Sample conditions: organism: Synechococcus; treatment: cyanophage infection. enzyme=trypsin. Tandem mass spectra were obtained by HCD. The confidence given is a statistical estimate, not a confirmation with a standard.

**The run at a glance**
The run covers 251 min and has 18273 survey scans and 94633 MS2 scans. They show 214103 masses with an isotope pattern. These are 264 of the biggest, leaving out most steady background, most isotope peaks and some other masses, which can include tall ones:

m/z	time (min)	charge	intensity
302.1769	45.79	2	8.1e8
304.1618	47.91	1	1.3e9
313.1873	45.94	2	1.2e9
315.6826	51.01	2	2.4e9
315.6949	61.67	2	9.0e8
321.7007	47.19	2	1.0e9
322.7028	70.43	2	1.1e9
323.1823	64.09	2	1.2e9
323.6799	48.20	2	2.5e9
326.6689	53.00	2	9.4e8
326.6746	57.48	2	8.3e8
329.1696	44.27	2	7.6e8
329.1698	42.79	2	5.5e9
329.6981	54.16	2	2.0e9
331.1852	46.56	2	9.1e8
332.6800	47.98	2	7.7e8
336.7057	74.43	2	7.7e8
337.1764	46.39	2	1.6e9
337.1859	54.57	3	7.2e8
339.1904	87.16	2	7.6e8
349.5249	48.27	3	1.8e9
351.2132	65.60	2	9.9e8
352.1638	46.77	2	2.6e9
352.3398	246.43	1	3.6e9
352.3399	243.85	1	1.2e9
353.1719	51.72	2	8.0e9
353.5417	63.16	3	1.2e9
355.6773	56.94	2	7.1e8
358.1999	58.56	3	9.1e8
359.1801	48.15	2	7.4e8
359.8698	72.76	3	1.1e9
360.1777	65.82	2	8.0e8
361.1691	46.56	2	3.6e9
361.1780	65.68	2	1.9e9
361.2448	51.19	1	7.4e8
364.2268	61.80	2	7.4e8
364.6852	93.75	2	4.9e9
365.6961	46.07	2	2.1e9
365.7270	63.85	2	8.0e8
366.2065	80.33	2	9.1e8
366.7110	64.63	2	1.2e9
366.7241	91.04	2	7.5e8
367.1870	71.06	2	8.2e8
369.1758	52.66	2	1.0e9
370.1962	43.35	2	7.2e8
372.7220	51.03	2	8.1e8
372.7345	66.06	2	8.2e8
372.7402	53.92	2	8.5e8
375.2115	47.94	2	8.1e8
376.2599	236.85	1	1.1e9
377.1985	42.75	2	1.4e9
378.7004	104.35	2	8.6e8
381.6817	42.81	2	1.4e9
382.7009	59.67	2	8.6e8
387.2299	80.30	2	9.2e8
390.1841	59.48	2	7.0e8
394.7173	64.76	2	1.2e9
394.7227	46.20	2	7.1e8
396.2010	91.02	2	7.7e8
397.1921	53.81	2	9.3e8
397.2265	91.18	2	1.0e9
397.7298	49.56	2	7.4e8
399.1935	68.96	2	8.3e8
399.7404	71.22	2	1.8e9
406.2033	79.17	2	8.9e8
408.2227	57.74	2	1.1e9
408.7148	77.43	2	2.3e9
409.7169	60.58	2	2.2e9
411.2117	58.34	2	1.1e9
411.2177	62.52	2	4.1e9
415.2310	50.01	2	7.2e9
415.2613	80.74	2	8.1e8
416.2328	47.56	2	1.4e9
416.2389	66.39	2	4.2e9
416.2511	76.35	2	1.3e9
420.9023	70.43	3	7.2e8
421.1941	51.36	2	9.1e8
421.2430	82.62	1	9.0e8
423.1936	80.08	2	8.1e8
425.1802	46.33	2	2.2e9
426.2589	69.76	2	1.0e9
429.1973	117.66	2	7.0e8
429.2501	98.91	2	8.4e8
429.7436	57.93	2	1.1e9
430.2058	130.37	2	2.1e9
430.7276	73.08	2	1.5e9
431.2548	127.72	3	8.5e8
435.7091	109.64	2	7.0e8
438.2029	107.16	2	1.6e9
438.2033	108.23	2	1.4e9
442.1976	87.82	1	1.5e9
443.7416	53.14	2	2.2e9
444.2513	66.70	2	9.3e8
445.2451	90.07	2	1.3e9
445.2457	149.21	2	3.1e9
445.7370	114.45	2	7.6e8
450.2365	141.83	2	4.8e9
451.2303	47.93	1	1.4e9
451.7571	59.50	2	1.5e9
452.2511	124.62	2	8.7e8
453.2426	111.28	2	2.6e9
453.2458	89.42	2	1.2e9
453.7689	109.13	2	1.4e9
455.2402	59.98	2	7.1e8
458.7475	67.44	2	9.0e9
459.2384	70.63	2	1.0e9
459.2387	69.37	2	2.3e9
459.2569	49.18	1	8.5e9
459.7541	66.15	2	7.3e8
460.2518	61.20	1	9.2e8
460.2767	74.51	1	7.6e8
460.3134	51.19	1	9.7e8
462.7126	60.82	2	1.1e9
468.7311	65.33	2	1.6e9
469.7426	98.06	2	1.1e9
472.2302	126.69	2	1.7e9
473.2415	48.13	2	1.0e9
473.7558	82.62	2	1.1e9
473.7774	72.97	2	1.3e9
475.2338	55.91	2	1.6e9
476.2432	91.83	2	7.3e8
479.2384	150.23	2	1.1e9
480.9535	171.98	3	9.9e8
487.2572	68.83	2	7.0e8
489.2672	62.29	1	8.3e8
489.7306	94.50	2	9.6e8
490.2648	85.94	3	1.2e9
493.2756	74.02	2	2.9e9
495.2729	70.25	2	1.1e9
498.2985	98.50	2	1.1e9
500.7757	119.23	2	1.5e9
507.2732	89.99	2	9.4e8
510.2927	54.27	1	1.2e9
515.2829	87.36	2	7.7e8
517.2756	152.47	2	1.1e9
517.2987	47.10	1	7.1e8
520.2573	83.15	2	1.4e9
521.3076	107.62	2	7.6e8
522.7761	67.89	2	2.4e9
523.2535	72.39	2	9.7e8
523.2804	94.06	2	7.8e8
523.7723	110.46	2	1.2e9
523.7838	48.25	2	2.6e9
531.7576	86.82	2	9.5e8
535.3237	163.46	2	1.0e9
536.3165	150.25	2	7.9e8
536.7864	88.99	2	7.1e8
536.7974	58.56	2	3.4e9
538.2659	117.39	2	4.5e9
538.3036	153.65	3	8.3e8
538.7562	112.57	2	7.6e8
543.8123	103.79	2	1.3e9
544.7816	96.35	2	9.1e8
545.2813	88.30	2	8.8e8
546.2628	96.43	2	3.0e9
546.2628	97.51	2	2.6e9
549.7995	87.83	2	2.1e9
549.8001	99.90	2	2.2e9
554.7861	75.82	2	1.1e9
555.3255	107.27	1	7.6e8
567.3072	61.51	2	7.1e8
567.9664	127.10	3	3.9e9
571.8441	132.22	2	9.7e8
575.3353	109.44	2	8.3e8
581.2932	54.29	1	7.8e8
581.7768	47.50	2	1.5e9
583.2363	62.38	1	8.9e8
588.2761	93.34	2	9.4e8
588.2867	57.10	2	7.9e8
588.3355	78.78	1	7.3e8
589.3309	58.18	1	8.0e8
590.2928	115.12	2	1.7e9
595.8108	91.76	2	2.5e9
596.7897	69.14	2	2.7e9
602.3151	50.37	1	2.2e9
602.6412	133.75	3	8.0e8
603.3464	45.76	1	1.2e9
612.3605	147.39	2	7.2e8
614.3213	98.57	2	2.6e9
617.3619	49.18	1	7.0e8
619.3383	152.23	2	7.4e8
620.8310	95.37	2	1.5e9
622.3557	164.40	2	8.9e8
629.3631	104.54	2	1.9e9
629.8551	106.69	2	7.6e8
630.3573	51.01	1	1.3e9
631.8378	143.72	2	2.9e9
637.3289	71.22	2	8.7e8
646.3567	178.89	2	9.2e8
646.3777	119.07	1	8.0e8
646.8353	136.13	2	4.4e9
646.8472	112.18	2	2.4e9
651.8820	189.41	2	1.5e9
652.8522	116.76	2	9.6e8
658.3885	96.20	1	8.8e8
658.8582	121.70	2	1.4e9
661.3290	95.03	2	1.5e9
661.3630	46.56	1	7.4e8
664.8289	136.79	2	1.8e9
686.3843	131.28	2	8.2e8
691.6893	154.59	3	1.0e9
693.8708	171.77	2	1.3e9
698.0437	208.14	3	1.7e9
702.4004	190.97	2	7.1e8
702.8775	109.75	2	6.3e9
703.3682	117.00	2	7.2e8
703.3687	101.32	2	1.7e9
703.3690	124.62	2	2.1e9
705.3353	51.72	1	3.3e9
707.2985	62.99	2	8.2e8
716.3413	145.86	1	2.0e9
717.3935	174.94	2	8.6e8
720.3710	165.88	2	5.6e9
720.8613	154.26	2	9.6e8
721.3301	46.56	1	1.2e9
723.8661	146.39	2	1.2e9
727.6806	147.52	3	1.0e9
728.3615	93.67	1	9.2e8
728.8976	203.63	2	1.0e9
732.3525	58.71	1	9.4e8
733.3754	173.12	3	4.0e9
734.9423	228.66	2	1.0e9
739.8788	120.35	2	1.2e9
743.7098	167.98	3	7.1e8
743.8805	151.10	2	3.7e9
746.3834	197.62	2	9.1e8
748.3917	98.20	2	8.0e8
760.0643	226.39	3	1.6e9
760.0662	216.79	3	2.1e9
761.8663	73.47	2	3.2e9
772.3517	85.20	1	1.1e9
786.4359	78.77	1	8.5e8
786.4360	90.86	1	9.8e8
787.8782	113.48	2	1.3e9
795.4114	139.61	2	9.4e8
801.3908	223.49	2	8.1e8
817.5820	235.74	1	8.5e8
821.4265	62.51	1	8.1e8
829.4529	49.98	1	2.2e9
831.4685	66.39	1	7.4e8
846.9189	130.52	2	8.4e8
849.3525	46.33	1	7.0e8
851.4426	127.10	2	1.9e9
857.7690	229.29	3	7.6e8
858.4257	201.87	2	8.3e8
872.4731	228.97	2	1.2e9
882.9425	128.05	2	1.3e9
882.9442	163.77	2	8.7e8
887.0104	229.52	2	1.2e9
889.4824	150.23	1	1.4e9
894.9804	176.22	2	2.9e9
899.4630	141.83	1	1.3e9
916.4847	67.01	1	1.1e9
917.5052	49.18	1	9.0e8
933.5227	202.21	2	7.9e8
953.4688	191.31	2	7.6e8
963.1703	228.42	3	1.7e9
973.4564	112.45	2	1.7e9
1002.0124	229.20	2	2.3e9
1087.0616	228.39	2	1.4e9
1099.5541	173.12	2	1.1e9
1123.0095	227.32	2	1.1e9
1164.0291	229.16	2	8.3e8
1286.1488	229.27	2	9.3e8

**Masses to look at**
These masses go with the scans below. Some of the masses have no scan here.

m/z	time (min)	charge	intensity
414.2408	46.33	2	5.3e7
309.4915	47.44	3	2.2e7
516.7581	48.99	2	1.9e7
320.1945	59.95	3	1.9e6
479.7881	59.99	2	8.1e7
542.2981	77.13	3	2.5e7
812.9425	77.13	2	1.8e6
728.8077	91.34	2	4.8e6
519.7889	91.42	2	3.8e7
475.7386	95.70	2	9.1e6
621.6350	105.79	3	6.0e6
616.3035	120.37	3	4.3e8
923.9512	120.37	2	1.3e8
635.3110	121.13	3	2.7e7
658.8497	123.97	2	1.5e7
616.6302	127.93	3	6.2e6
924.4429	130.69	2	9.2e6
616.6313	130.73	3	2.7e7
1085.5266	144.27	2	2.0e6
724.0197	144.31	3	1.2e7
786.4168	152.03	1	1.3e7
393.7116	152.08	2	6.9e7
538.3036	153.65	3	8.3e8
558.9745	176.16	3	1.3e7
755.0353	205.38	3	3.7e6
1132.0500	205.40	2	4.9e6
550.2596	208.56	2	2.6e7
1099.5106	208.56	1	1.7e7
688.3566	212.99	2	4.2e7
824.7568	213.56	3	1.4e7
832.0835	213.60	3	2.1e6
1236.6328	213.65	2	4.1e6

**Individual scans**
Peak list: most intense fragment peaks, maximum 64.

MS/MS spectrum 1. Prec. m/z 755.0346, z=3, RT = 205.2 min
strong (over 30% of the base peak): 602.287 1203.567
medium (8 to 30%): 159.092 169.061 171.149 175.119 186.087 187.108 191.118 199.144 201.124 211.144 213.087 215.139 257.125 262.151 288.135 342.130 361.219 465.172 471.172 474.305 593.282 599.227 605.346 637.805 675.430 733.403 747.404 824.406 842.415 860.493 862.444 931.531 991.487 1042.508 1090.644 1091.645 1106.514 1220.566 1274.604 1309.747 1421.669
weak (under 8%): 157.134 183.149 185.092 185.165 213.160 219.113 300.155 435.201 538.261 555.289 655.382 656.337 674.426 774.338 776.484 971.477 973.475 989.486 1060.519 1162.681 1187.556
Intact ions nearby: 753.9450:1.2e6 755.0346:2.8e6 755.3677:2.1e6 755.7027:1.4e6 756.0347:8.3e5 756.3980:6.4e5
Peak labels: 159.09: imm W, 169.06: b2-NH3, 175.12: y1, 185.09: internal PD-CO, 185.17: internal LV-CO, 186.09: b2, 187.11: internal VS, 191.12: internal FA-CO, 213.09: internal PD, 213.16: internal LV, 215.14: internal LT, 219.11: internal FA, 257.13: b3, 262.15: y2, 288.14: internal TW, 342.13: internal PDE, 361.22: y3, 435.20: internal TWF, 471.17: internal PDEE, 474.31: y4, 538.26: b6-NH3, 555.29: b6, 593.28: y10-H2O++, 599.23: internal PDEEQ, 602.29: y10++, 605.35: y5, 637.81: y11++, 656.34: b7, 733.40: y6, 824.41: b8-H2O, 842.42: b8, 862.44: y7, 971.48: b9-H2O, 973.48: y8-H2O, 989.49: b9, 991.49: y8, 1042.51: b10-H2O, 1060.52: b10, 1106.51: y9, 1203.57: y10, 1274.60: y11, 1421.67: y12
Match: GQAQGLTWFAPDEEQMLVSR (very strong)

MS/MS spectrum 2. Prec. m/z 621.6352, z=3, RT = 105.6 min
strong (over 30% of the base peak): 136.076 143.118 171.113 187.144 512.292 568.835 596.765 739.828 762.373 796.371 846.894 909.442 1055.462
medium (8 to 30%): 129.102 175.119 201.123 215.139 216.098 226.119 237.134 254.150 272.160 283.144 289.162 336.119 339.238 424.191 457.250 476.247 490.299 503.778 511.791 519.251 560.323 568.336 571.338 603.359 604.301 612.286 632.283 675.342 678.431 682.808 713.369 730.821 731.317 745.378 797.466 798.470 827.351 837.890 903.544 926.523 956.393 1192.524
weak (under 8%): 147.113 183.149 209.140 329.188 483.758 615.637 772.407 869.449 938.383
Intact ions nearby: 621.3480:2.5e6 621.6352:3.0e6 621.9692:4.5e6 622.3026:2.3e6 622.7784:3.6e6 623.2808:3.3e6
Peak labels: no assignments
Match: unknown

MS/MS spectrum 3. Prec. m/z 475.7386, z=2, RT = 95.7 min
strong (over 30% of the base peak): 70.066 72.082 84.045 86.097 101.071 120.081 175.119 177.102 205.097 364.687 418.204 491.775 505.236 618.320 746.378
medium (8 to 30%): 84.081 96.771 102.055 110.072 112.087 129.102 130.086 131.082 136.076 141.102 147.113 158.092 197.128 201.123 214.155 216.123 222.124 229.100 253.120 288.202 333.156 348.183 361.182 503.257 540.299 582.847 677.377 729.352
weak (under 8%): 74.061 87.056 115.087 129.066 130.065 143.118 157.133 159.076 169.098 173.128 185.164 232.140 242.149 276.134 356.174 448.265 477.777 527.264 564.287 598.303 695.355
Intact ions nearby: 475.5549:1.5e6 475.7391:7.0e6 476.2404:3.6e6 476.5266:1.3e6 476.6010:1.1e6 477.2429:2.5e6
Peak labels: 84.05: imm E-H2O, 86.10: imm L/I, 101.07: imm Q, 102.06: imm E, 112.09: imm R-NH3, 120.08: imm F, 158.09: y1-NH3, 173.13: internal LS-CO, 175.12: y1, 177.10: a2, 201.12: internal LS, 205.10: b2, 214.16: internal QL-CO, 242.15: internal QL, 253.12: y5++, 276.13: internal FQ, 333.16: b3, 361.18: y3, 364.69: y7-H2O++, 418.20: y4, 505.24: y5, 618.32: y6, 729.35: y7-NH3, 746.38: y7
Match: GFQLSGGER (strong)

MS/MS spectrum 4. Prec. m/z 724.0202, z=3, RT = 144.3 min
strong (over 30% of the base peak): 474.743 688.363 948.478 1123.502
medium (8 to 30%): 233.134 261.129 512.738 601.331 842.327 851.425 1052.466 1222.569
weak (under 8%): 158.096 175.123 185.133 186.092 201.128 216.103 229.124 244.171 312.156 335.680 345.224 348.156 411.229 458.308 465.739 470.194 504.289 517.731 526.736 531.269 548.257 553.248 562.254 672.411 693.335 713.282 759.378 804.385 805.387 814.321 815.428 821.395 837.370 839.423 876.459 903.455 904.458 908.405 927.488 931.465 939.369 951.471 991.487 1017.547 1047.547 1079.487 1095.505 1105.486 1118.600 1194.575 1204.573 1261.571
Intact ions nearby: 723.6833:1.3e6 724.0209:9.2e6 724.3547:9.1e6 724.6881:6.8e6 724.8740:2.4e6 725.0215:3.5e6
Peak labels: 345.22: y3, 458.31: y4, 672.41: y6, 693.34: b7, 821.40: b9, 876.46: y8, 927.49: y9-CH4SO, 991.49: y9, 1079.49: b11
Match: KAASFGMAGEEVDGM[Oxidation]DVLAVR via the M+1 peak (strong)

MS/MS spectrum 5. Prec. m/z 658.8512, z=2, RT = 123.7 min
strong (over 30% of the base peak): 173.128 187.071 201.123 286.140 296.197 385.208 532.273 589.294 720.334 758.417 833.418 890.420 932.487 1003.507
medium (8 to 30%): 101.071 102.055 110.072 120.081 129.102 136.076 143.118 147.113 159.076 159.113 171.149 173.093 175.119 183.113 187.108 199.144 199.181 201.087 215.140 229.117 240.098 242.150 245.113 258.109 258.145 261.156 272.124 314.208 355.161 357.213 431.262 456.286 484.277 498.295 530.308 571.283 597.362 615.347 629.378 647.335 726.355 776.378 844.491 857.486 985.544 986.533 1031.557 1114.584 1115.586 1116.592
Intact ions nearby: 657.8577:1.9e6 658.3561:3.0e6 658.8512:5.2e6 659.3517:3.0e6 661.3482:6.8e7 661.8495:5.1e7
Peak labels: 102.06: imm E, 129.10: y1-H2O, 147.11: y1, 159.08: a2, 171.15: internal VV-CO, 187.07: b2, 187.11: y2-NH3, 199.14: internal VV, 201.12: internal EV-CO, 229.12: internal EV, 258.15: a3, 286.14: b3, 357.21: a4, 385.21: b4, 484.28: b5, 532.27: y6, 571.28: y7-H2O, 589.29: y7, 597.36: b6, 720.33: y8, 833.42: y9, 932.49: y10, 1031.56: y11
Match: GEVVVIMGPSGSGK (strong)

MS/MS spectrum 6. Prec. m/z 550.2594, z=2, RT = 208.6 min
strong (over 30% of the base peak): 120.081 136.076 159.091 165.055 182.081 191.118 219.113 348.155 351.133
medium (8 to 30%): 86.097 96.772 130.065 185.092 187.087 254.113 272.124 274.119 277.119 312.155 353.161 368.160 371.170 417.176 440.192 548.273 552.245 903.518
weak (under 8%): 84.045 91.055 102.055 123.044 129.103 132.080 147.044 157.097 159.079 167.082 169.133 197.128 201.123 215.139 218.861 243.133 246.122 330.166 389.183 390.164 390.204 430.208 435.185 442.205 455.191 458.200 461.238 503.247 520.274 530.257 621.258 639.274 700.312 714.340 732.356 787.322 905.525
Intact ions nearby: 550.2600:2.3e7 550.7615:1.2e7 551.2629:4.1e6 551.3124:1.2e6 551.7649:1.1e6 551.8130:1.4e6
Peak labels: 84.05: imm E-H2O, 86.10: imm L/I, 102.06: imm E, 120.08: imm F, 136.08: imm Y, 157.10: internal SP-CO, 159.09: imm W, 167.08: internal SP-H2O, 182.08: y1, 185.09: internal SP, 191.12: a2, 201.12: internal LS, 215.14: internal EL-CO, 219.11: b2, 243.13: internal EL, 246.12: internal SW-CO, 254.11: internal SPS-H2O, 272.12: internal SPS, 274.12: internal SW, 277.12: internal FE, 312.16: internal ELS-H2O, 330.17: internal ELS, 348.16: b3, 353.16: internal PSW-H2O, 368.16: y2, 371.17: internal PSW, 390.20: internal FEL, 455.19: y3, 458.20: internal SPSW, 461.24: b4, 520.27: a5, 530.26: b5-H2O, 548.27: b5, 552.25: y4, 639.27: y5, 714.34: b7-H2O, 732.36: b7
Match: AFELSPSWY (very strong)

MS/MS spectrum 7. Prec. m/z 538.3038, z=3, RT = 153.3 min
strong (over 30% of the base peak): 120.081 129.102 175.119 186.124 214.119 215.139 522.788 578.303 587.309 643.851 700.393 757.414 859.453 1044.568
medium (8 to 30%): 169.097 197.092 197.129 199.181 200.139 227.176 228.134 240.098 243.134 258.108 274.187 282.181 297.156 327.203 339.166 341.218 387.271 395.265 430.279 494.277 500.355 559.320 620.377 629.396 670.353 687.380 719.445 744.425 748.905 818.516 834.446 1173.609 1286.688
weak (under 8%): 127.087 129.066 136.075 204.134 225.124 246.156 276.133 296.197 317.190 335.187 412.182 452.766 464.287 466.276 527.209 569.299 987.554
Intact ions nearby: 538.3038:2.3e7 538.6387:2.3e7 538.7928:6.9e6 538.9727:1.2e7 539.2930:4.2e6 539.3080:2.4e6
Peak labels: no assignments
Match: not identified

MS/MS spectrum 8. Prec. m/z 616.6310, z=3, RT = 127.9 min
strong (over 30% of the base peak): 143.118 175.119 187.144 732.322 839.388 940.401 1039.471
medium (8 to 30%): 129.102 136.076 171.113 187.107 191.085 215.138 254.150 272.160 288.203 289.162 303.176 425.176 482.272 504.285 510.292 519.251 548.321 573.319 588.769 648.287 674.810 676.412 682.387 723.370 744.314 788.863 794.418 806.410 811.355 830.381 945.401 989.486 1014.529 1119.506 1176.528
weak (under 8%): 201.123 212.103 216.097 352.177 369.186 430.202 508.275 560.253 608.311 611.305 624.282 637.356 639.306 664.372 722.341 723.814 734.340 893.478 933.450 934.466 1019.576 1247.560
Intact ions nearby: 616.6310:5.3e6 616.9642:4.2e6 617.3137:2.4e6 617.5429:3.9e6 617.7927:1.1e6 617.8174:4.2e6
Peak labels: 136.08: imm Y, 143.12: a2, 171.11: b2, 175.12: y1, 187.14: internal IT-CO, 215.14: internal IT, 254.15: b3-H2O, 272.16: b3, 289.16: y2, 425.18: internal N[Deamidated]TAH, 519.25: y4, 588.77: y9++, 624.28: y10++, 648.29: y5, 674.81: y11++, 723.81: y12-NH3++, 732.32: y12++, 788.86: y13++, 811.36: y6, 830.38: y14-H2O++, 839.39: y14++, 940.40: y7, 1039.47: y8, 1176.53: y9, 1247.56: y10
Match: GITIN[Deamidated]TAHVEYETENR (very strong)

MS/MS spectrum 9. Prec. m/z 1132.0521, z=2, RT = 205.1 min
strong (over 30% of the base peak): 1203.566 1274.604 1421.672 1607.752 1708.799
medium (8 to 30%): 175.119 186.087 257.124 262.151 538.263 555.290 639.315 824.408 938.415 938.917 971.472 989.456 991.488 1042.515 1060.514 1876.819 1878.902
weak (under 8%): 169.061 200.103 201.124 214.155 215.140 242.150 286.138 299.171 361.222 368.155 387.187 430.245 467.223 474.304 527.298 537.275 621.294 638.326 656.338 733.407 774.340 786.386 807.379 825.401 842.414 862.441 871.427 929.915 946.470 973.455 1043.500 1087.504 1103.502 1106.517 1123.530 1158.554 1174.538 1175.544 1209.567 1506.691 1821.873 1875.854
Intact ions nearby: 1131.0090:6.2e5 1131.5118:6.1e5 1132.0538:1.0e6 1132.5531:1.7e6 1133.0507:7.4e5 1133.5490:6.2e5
Same neutral mass as scan 1, at another charge and at about the same time. Recurring here: that scan's y4, y6, y7, y8, y9, y10, y11 and y12.
Peak labels: 169.06: b2-NH3, 175.12: y1, 186.09: b2, 200.10: internal QA, 215.14: internal LT, 257.12: b3, 262.15: y2, 299.17: internal QGL, 361.22: y3, 368.16: b4-NH3, 474.30: y4, 527.30: a6, 537.28: b6-H2O, 538.26: b6-NH3, 555.29: b6, 638.33: b7-H2O, 639.32: b7-NH3, 656.34: b7, 733.41: y6, 824.41: b8-H2O, 842.41: b8, 862.44: y7, 971.47: b9-H2O, 991.49: y8, 1042.52: b10-H2O, 1043.50: b10-NH3, 1060.51: b10, 1106.52: y9, 1123.53: parent-NH3++, 1203.57: y10, 1274.60: y11, 1421.67: y12, 1607.75: y13, 1708.80: y14, 1821.87: y15, 1878.90: y16
Match: GQAQGLTWFAPDEEQMLVSR (very strong)

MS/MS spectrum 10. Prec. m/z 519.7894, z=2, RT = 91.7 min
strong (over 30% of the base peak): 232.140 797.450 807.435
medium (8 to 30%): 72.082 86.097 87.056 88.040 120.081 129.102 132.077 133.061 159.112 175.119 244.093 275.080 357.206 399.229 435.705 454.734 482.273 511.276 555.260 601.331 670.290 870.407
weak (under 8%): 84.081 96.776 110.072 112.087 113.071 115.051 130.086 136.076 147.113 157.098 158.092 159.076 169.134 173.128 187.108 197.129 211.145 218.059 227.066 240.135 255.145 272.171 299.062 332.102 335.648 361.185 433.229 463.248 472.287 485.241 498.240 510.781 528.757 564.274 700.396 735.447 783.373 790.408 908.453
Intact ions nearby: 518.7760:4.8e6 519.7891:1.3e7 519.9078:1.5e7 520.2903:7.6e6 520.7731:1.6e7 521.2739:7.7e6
Peak labels: 86.10: imm L/I, 88.04: imm D, 112.09: imm R-NH3, 158.09: y1-NH3, 175.12: y1, 211.15: b2, 232.14: y2, 357.21: y6++, 454.73: y8-NH3++, 463.25: y8++, 482.27: b4, 510.78: parent-H2O++, 511.28: parent-NH3++, 790.41: b7-NH3, 807.44: b7, 908.45: y8-NH3
Match: IPDRLPDGR (very strong)

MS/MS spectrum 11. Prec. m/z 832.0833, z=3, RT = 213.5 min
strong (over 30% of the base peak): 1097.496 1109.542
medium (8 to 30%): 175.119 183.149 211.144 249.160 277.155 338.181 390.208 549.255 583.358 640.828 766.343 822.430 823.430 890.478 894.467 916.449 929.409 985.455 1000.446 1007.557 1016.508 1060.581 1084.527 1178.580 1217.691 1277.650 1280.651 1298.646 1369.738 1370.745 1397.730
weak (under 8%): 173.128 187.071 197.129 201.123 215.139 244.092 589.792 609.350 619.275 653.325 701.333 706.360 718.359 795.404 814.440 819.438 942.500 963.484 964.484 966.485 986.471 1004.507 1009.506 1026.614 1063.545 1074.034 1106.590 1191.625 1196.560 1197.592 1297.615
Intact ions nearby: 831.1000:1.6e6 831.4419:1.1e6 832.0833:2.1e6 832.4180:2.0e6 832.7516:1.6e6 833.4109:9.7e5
Peak labels: no assignments
Match: no peptide assigned

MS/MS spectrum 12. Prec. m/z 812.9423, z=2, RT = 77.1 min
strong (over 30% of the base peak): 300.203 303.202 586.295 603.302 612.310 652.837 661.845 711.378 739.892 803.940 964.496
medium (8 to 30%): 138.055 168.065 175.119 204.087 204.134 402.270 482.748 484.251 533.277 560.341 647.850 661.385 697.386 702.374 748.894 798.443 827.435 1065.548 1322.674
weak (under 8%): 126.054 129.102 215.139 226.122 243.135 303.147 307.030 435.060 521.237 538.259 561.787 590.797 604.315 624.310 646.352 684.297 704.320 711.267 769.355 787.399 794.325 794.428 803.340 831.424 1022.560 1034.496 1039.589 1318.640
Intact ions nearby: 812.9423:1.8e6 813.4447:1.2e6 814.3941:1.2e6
Peak labels: 129.10: y1-H2O, 204.13: y2, 303.20: y3, 402.27: y4, 482.75: b9++, 533.28: b10++, 560.34: y6, 561.79: b11++, 586.30: b6, 603.30: b12-H2O++, 612.31: b12++, 652.84: b13-H2O++, 661.39: y7, 661.85: b13++, 702.37: b14-H2O++, 711.38: b14++, 739.89: b15++, 798.44: y8, 803.94: parent-H2O++, 827.44: b8, 964.50: b9, 1022.56: y10-NH3, 1039.59: y10, 1065.55: b10, 1322.67: b13
Match: RLSGGDQLHTGTVVGK (very strong)

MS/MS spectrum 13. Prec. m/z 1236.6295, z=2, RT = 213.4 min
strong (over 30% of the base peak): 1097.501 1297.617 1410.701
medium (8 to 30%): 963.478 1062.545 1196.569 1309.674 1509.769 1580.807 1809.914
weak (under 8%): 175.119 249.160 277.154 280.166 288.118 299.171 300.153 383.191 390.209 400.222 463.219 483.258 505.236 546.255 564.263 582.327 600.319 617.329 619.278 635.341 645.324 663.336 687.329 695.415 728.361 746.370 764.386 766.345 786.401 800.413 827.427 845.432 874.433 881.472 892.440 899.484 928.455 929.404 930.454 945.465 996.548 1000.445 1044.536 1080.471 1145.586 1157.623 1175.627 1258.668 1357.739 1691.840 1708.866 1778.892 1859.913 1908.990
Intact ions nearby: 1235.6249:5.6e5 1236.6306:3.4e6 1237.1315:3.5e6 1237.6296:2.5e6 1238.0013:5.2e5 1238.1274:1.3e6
Peak labels: 175.12: y1, 249.16: a2, 277.15: b2, 288.12: internal GET, 299.17: internal QAV, 300.15: internal LGE, 390.21: y3, 400.22: internal VTQA, 463.22: b4, 505.24: y4, 546.26: b5-H2O, 564.26: b5, 619.28: y5, 635.34: a6, 645.32: b6-H2O, 663.34: b6, 746.37: b7-H2O, 764.39: b7, 766.35: y6, 874.43: b8-H2O, 892.44: b8, 929.40: y7, 945.47: b9-H2O, 963.48: b9, 1000.45: y8, 1044.54: b10-H2O, 1062.55: b10, 1080.47: y9-NH3, 1097.50: y9, 1157.62: b11-H2O, 1175.63: b11, 1196.57: y10, 1258.67: b12-H2O, 1297.62: y11, 1357.74: b13-H2O, 1410.70: y12, 1509.77: y13, 1580.81: y14, 1691.84: y15-NH3, 1708.87: y15, 1809.91: y16, 1908.99: y17
Match: YLGETVTQAVITVPAYFNDSQR (very strong)

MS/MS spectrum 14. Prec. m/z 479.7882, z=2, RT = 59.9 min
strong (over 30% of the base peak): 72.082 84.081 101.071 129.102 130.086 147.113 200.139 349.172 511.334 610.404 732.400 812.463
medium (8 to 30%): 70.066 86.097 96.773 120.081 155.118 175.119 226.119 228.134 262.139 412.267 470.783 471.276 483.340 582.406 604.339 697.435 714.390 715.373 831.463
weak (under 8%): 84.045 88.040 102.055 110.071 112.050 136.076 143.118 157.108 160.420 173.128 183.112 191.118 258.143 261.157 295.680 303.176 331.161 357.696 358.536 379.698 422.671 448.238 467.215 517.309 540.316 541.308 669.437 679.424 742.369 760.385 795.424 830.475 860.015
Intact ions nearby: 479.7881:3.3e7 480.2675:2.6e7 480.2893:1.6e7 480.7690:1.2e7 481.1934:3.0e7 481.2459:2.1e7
Peak labels: 72.08: imm V, 84.08: imm K-NH3, 88.04: imm D, 129.10: y1-H2O, 130.09: y1-NH3, 147.11: y1, 262.14: y2, 331.16: y3-H2O, 349.17: y3, 412.27: b4, 448.24: y4, 470.78: parent-H2O++, 471.28: parent-NH3++, 483.34: a5, 511.33: b5, 582.41: a6, 610.40: b6, 669.44: a7, 679.42: b7-H2O, 697.44: b7, 812.46: b8
Match: RVGVVVSDK (very strong)

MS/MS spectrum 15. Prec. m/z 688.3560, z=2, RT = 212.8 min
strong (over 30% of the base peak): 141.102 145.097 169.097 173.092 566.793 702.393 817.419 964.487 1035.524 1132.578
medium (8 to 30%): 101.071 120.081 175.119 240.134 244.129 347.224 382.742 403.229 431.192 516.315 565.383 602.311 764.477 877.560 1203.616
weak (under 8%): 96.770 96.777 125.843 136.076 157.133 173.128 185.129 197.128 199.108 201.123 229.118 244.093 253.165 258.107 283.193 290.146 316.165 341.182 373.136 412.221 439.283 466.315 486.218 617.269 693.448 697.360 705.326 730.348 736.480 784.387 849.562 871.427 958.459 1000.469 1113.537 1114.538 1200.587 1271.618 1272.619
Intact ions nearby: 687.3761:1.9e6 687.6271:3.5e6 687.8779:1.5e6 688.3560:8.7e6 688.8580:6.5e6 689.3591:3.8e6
Peak labels: no assignments
Match: unassigned

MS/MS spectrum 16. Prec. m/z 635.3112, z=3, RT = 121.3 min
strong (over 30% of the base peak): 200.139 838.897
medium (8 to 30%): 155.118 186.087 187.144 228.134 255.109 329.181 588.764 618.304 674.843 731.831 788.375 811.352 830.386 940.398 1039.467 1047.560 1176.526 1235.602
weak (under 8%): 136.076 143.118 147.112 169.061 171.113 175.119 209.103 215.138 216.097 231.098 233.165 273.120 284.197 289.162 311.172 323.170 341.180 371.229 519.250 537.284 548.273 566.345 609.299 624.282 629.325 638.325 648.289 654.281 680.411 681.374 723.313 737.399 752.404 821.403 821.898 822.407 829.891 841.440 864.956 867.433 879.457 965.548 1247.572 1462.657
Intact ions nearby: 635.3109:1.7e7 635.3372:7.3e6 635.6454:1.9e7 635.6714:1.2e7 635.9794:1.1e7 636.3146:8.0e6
Relative to scan 8, this peptide measures about 56.04 Da heavier. The peaks in common include that scan's y5, y6, y7, y8, y9, y9++, y10 and y10++.
Peak labels: 136.08: imm Y, 175.12: y1, 187.14: internal IT-CO, 200.14: a2, 209.10: internal AH, 215.14: internal IT, 216.10: internal NT, 228.13: b2, 231.10: internal ET, 289.16: y2, 311.17: b3-H2O, 329.18: b3, 519.25: y4, 588.76: y9++, 624.28: y10++, 648.29: y5, 723.31: y12-NH3++, 731.83: y12++, 788.38: y13++, 811.35: y6, 829.89: y14-H2O++, 830.39: y14-NH3++, 838.90: y14++, 940.40: y7, 1039.47: y8, 1176.53: y9, 1247.57: y10, 1462.66: y12
Match: [Carbamidomethyl]-GITINTAHVEYETENR (moderate)

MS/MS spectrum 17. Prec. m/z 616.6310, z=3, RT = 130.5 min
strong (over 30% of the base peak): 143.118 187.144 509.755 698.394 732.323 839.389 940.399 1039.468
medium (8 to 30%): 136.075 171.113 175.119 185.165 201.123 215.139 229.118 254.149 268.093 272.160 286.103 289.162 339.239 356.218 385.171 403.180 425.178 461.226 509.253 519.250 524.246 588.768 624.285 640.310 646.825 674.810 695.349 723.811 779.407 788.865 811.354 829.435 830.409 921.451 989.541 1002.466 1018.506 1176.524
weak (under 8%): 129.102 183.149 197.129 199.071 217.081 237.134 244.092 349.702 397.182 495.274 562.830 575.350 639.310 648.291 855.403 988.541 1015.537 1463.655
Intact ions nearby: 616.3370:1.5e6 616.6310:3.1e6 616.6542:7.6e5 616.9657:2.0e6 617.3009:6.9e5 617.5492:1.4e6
The same precursor as scan 8, but 3 min later. Shared peaks include scan 8's y8, y9, y9++, y10++, y11++, y12++, y13++ and y14++.
Peak labels: 136.08: imm Y, 143.12: a2, 171.11: b2, 175.12: y1, 187.14: internal IT-CO, 197.13: internal IT-H2O, 199.07: internal N[Deamidated]T-H2O, 201.12: internal IN[Deamidated]-CO, 215.14: internal IT, 217.08: internal N[Deamidated]T, 229.12: internal IN[Deamidated], 237.13: internal HV, 244.09: internal EN, 254.15: b3-H2O, 272.16: b3, 289.16: y2, 425.18: internal N[Deamidated]TAH, 519.25: y4, 588.77: y9++, 624.29: y10++, 648.29: y5, 674.81: y11++, 723.81: y12-NH3++, 732.32: y12++, 788.87: y13++, 811.35: y6, 839.39: y14++, 940.40: y7, 1039.47: y8, 1176.52: y9
Match: GITIN[Deamidated]TAHVEYETENR (very strong)

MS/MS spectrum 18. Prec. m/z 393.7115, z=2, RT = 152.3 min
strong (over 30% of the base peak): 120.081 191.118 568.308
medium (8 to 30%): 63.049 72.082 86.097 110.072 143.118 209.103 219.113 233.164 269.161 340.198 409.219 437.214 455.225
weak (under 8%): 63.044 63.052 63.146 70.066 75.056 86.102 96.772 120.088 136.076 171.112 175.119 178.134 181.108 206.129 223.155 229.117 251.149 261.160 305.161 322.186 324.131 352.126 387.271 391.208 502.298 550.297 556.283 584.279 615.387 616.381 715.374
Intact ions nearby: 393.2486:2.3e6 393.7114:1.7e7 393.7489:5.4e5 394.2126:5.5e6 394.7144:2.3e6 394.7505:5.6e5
Peak labels: 86.10: imm L/I, 110.07: imm H, 120.08: imm F, 181.11: internal AH-CO, 191.12: a2, 209.10: internal AH, 219.11: b2, 229.12: internal LD, 233.16: internal FL-CO, 251.15: y2-H2O, 261.16: internal FL, 269.16: y2, 322.19: y3-H2O, 324.13: internal DAH, 340.20: y3, 437.21: y4-H2O, 455.23: y4, 550.30: y5-H2O, 568.31: y5, 715.37: y6
Match: AFLDAHL (strong)

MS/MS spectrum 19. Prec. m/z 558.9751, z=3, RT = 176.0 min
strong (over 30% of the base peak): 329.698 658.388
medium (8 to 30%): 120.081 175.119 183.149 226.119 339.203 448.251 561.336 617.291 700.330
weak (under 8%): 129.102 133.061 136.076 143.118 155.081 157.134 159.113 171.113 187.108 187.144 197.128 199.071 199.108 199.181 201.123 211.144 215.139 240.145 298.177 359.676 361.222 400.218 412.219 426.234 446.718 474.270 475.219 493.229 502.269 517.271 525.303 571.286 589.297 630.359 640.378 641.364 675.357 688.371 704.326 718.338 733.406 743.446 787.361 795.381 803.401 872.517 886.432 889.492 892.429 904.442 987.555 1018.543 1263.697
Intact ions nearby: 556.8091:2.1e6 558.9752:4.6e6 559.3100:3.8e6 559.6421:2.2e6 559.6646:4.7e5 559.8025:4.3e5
Peak labels: no assignments
Match: not identified

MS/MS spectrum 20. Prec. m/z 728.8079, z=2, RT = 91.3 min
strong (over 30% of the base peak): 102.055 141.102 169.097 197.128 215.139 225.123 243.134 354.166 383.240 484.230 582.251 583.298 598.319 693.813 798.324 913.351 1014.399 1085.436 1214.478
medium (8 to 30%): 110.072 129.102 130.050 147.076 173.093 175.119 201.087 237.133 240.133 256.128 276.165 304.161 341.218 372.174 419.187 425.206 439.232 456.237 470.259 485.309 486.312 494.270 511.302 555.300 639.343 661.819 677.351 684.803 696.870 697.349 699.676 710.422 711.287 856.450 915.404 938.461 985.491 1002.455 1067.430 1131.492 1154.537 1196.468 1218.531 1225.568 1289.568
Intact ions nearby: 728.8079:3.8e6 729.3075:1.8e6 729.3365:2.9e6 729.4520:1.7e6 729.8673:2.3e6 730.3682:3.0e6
Peak labels: 102.06: a1, 130.05: y1-H2O, 173.09: internal AT, 201.09: internal EA, 215.14: a2, 225.12: b2-H2O, 243.13: b2, 304.16: y2, 354.17: b3-H2O, 372.17: b3, 419.19: y3, 425.21: b4-H2O, 582.25: y4, 711.29: y5, 798.32: y6, 913.35: y7, 1014.40: y8, 1067.43: y9-H2O, 1085.44: y9, 1196.47: y10-H2O, 1214.48: y10
Match: ELEATDSEYDRE (very strong)

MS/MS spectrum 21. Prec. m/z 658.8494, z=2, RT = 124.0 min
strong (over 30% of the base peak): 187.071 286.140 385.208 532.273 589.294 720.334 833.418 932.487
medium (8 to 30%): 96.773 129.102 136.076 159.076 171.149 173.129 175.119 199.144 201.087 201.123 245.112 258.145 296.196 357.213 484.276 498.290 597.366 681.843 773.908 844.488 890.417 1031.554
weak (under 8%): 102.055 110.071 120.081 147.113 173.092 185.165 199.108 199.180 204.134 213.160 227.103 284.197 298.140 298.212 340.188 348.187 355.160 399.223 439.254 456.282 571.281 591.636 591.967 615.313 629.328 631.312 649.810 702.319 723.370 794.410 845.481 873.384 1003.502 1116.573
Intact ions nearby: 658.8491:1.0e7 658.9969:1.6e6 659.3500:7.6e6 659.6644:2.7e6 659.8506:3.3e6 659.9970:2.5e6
The same precursor as scan 5 and at about the same time. The peaks in common include scan 5's b6, y1, y6, y7, y8, y9, y10 and y11.
Peak labels: 102.06: imm E, 129.10: y1-H2O, 147.11: y1, 159.08: a2, 171.15: internal VV-CO, 185.17: internal VI-CO, 187.07: b2, 199.14: internal VV, 204.13: y2, 213.16: internal VI, 258.15: a3, 286.14: b3, 298.21: internal VVV, 348.19: y4, 357.21: a4, 385.21: b4, 456.28: a5, 484.28: b5, 532.27: y6, 571.28: y7-H2O, 589.29: y7, 597.37: b6, 702.32: y8-H2O, 720.33: y8, 833.42: y9, 932.49: y10, 1031.55: y11
Match: GEVVVIMGPSGSGK (strong); else GEVVVMLGPSGSGK (very weak)
The evidence is split between these peptides.

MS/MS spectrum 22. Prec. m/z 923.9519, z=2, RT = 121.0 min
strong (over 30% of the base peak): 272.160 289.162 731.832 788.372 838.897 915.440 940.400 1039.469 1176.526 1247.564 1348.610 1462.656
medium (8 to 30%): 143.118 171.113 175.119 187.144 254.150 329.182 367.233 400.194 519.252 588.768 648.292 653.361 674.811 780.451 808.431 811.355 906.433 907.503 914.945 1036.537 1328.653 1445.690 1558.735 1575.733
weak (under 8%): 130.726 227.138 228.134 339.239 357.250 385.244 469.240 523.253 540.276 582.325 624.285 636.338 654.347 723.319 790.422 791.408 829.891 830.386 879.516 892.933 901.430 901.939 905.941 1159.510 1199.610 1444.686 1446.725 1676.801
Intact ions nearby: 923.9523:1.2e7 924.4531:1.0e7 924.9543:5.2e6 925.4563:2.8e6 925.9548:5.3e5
Against scan 8, this peptide measures about 0.98 Da lighter. The peaks in common include scan 8's y6, y7, y8, y9, y9++, y10, y10++ and y11++. Moved by the same mass, divided by the ion's charge: that scan's y12++ to 731.83, y13++ to 788.37, y14++ to 838.90.
Peak labels: 143.12: a2, 171.11: b2, 175.12: y1, 228.13: internal IN, 254.15: b3-H2O, 272.16: b3, 289.16: y2, 329.18: internal TIN, 357.25: a4, 367.23: b4-H2O, 385.24: b4, 400.19: y3-H2O, 519.25: y4, 582.33: b6-H2O, 588.77: y9++, 624.29: y10++, 648.29: y5, 653.36: b7-H2O, 654.35: b7-NH3, 674.81: y11++, 723.32: y12-NH3++, 731.83: y12++, 788.37: y13++, 790.42: b8-H2O, 791.41: b8-NH3, 808.43: b8, 811.36: y6, 829.89: y14-H2O++, 830.39: y14-NH3++, 838.90: y14++, 907.50: b9, 914.95: parent-H2O++, 915.44: parent-NH3++, 940.40: y7, 1036.54: b10, 1039.47: y8, 1159.51: y9-NH3, 1176.53: y9, 1199.61: b11, 1247.56: y10, 1328.65: b12, 1348.61: y11, 1462.66: y12, 1558.74: b14, 1575.73: y13, 1676.80: y14
Match: GITINTAHVEYETENR (very strong)

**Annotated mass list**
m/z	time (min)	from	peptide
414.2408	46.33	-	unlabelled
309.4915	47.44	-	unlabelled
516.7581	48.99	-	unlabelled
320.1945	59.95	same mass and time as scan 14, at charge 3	RVGVVVSDK
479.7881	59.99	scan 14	RVGVVVSDK
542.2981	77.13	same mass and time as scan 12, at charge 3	RLSGGDQLHTGTVVGK
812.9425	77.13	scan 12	RLSGGDQLHTGTVVGK
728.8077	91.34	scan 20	ELEATDSEYDRE
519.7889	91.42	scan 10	IPDRLPDGR
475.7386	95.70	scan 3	GFQLSGGER
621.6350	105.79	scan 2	unlabelled
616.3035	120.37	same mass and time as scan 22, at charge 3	GITINTAHVEYETENR
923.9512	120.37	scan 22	GITINTAHVEYETENR
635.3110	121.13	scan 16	[Carbamidomethyl]-GITINTAHVEYETENR (uncertain)
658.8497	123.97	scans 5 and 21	GEVVVIMGPSGSGK
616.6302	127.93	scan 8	GITIN[Deamidated]TAHVEYETENR
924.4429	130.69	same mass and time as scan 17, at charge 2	GITIN[Deamidated]TAHVEYETENR
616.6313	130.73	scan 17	GITIN[Deamidated]TAHVEYETENR
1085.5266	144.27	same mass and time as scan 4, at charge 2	KAASFGMAGEEVDGM[Oxidation]DVLAVR via the M+1 peak
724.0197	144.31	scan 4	KAASFGMAGEEVDGM[Oxidation]DVLAVR via the M+1 peak
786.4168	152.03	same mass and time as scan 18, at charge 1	AFLDAHL
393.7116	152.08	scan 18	AFLDAHL
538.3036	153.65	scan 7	unlabelled
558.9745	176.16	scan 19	unlabelled
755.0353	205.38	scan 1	GQAQGLTWFAPDEEQMLVSR
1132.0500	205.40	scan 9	GQAQGLTWFAPDEEQMLVSR
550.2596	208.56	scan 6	AFELSPSWY
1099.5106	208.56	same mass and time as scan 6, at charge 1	AFELSPSWY
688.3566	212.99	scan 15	unlabelled
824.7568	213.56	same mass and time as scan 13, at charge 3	YLGETVTQAVITVPAYFNDSQR
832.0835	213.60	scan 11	unlabelled
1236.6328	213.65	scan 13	YLGETVTQAVITVPAYFNDSQR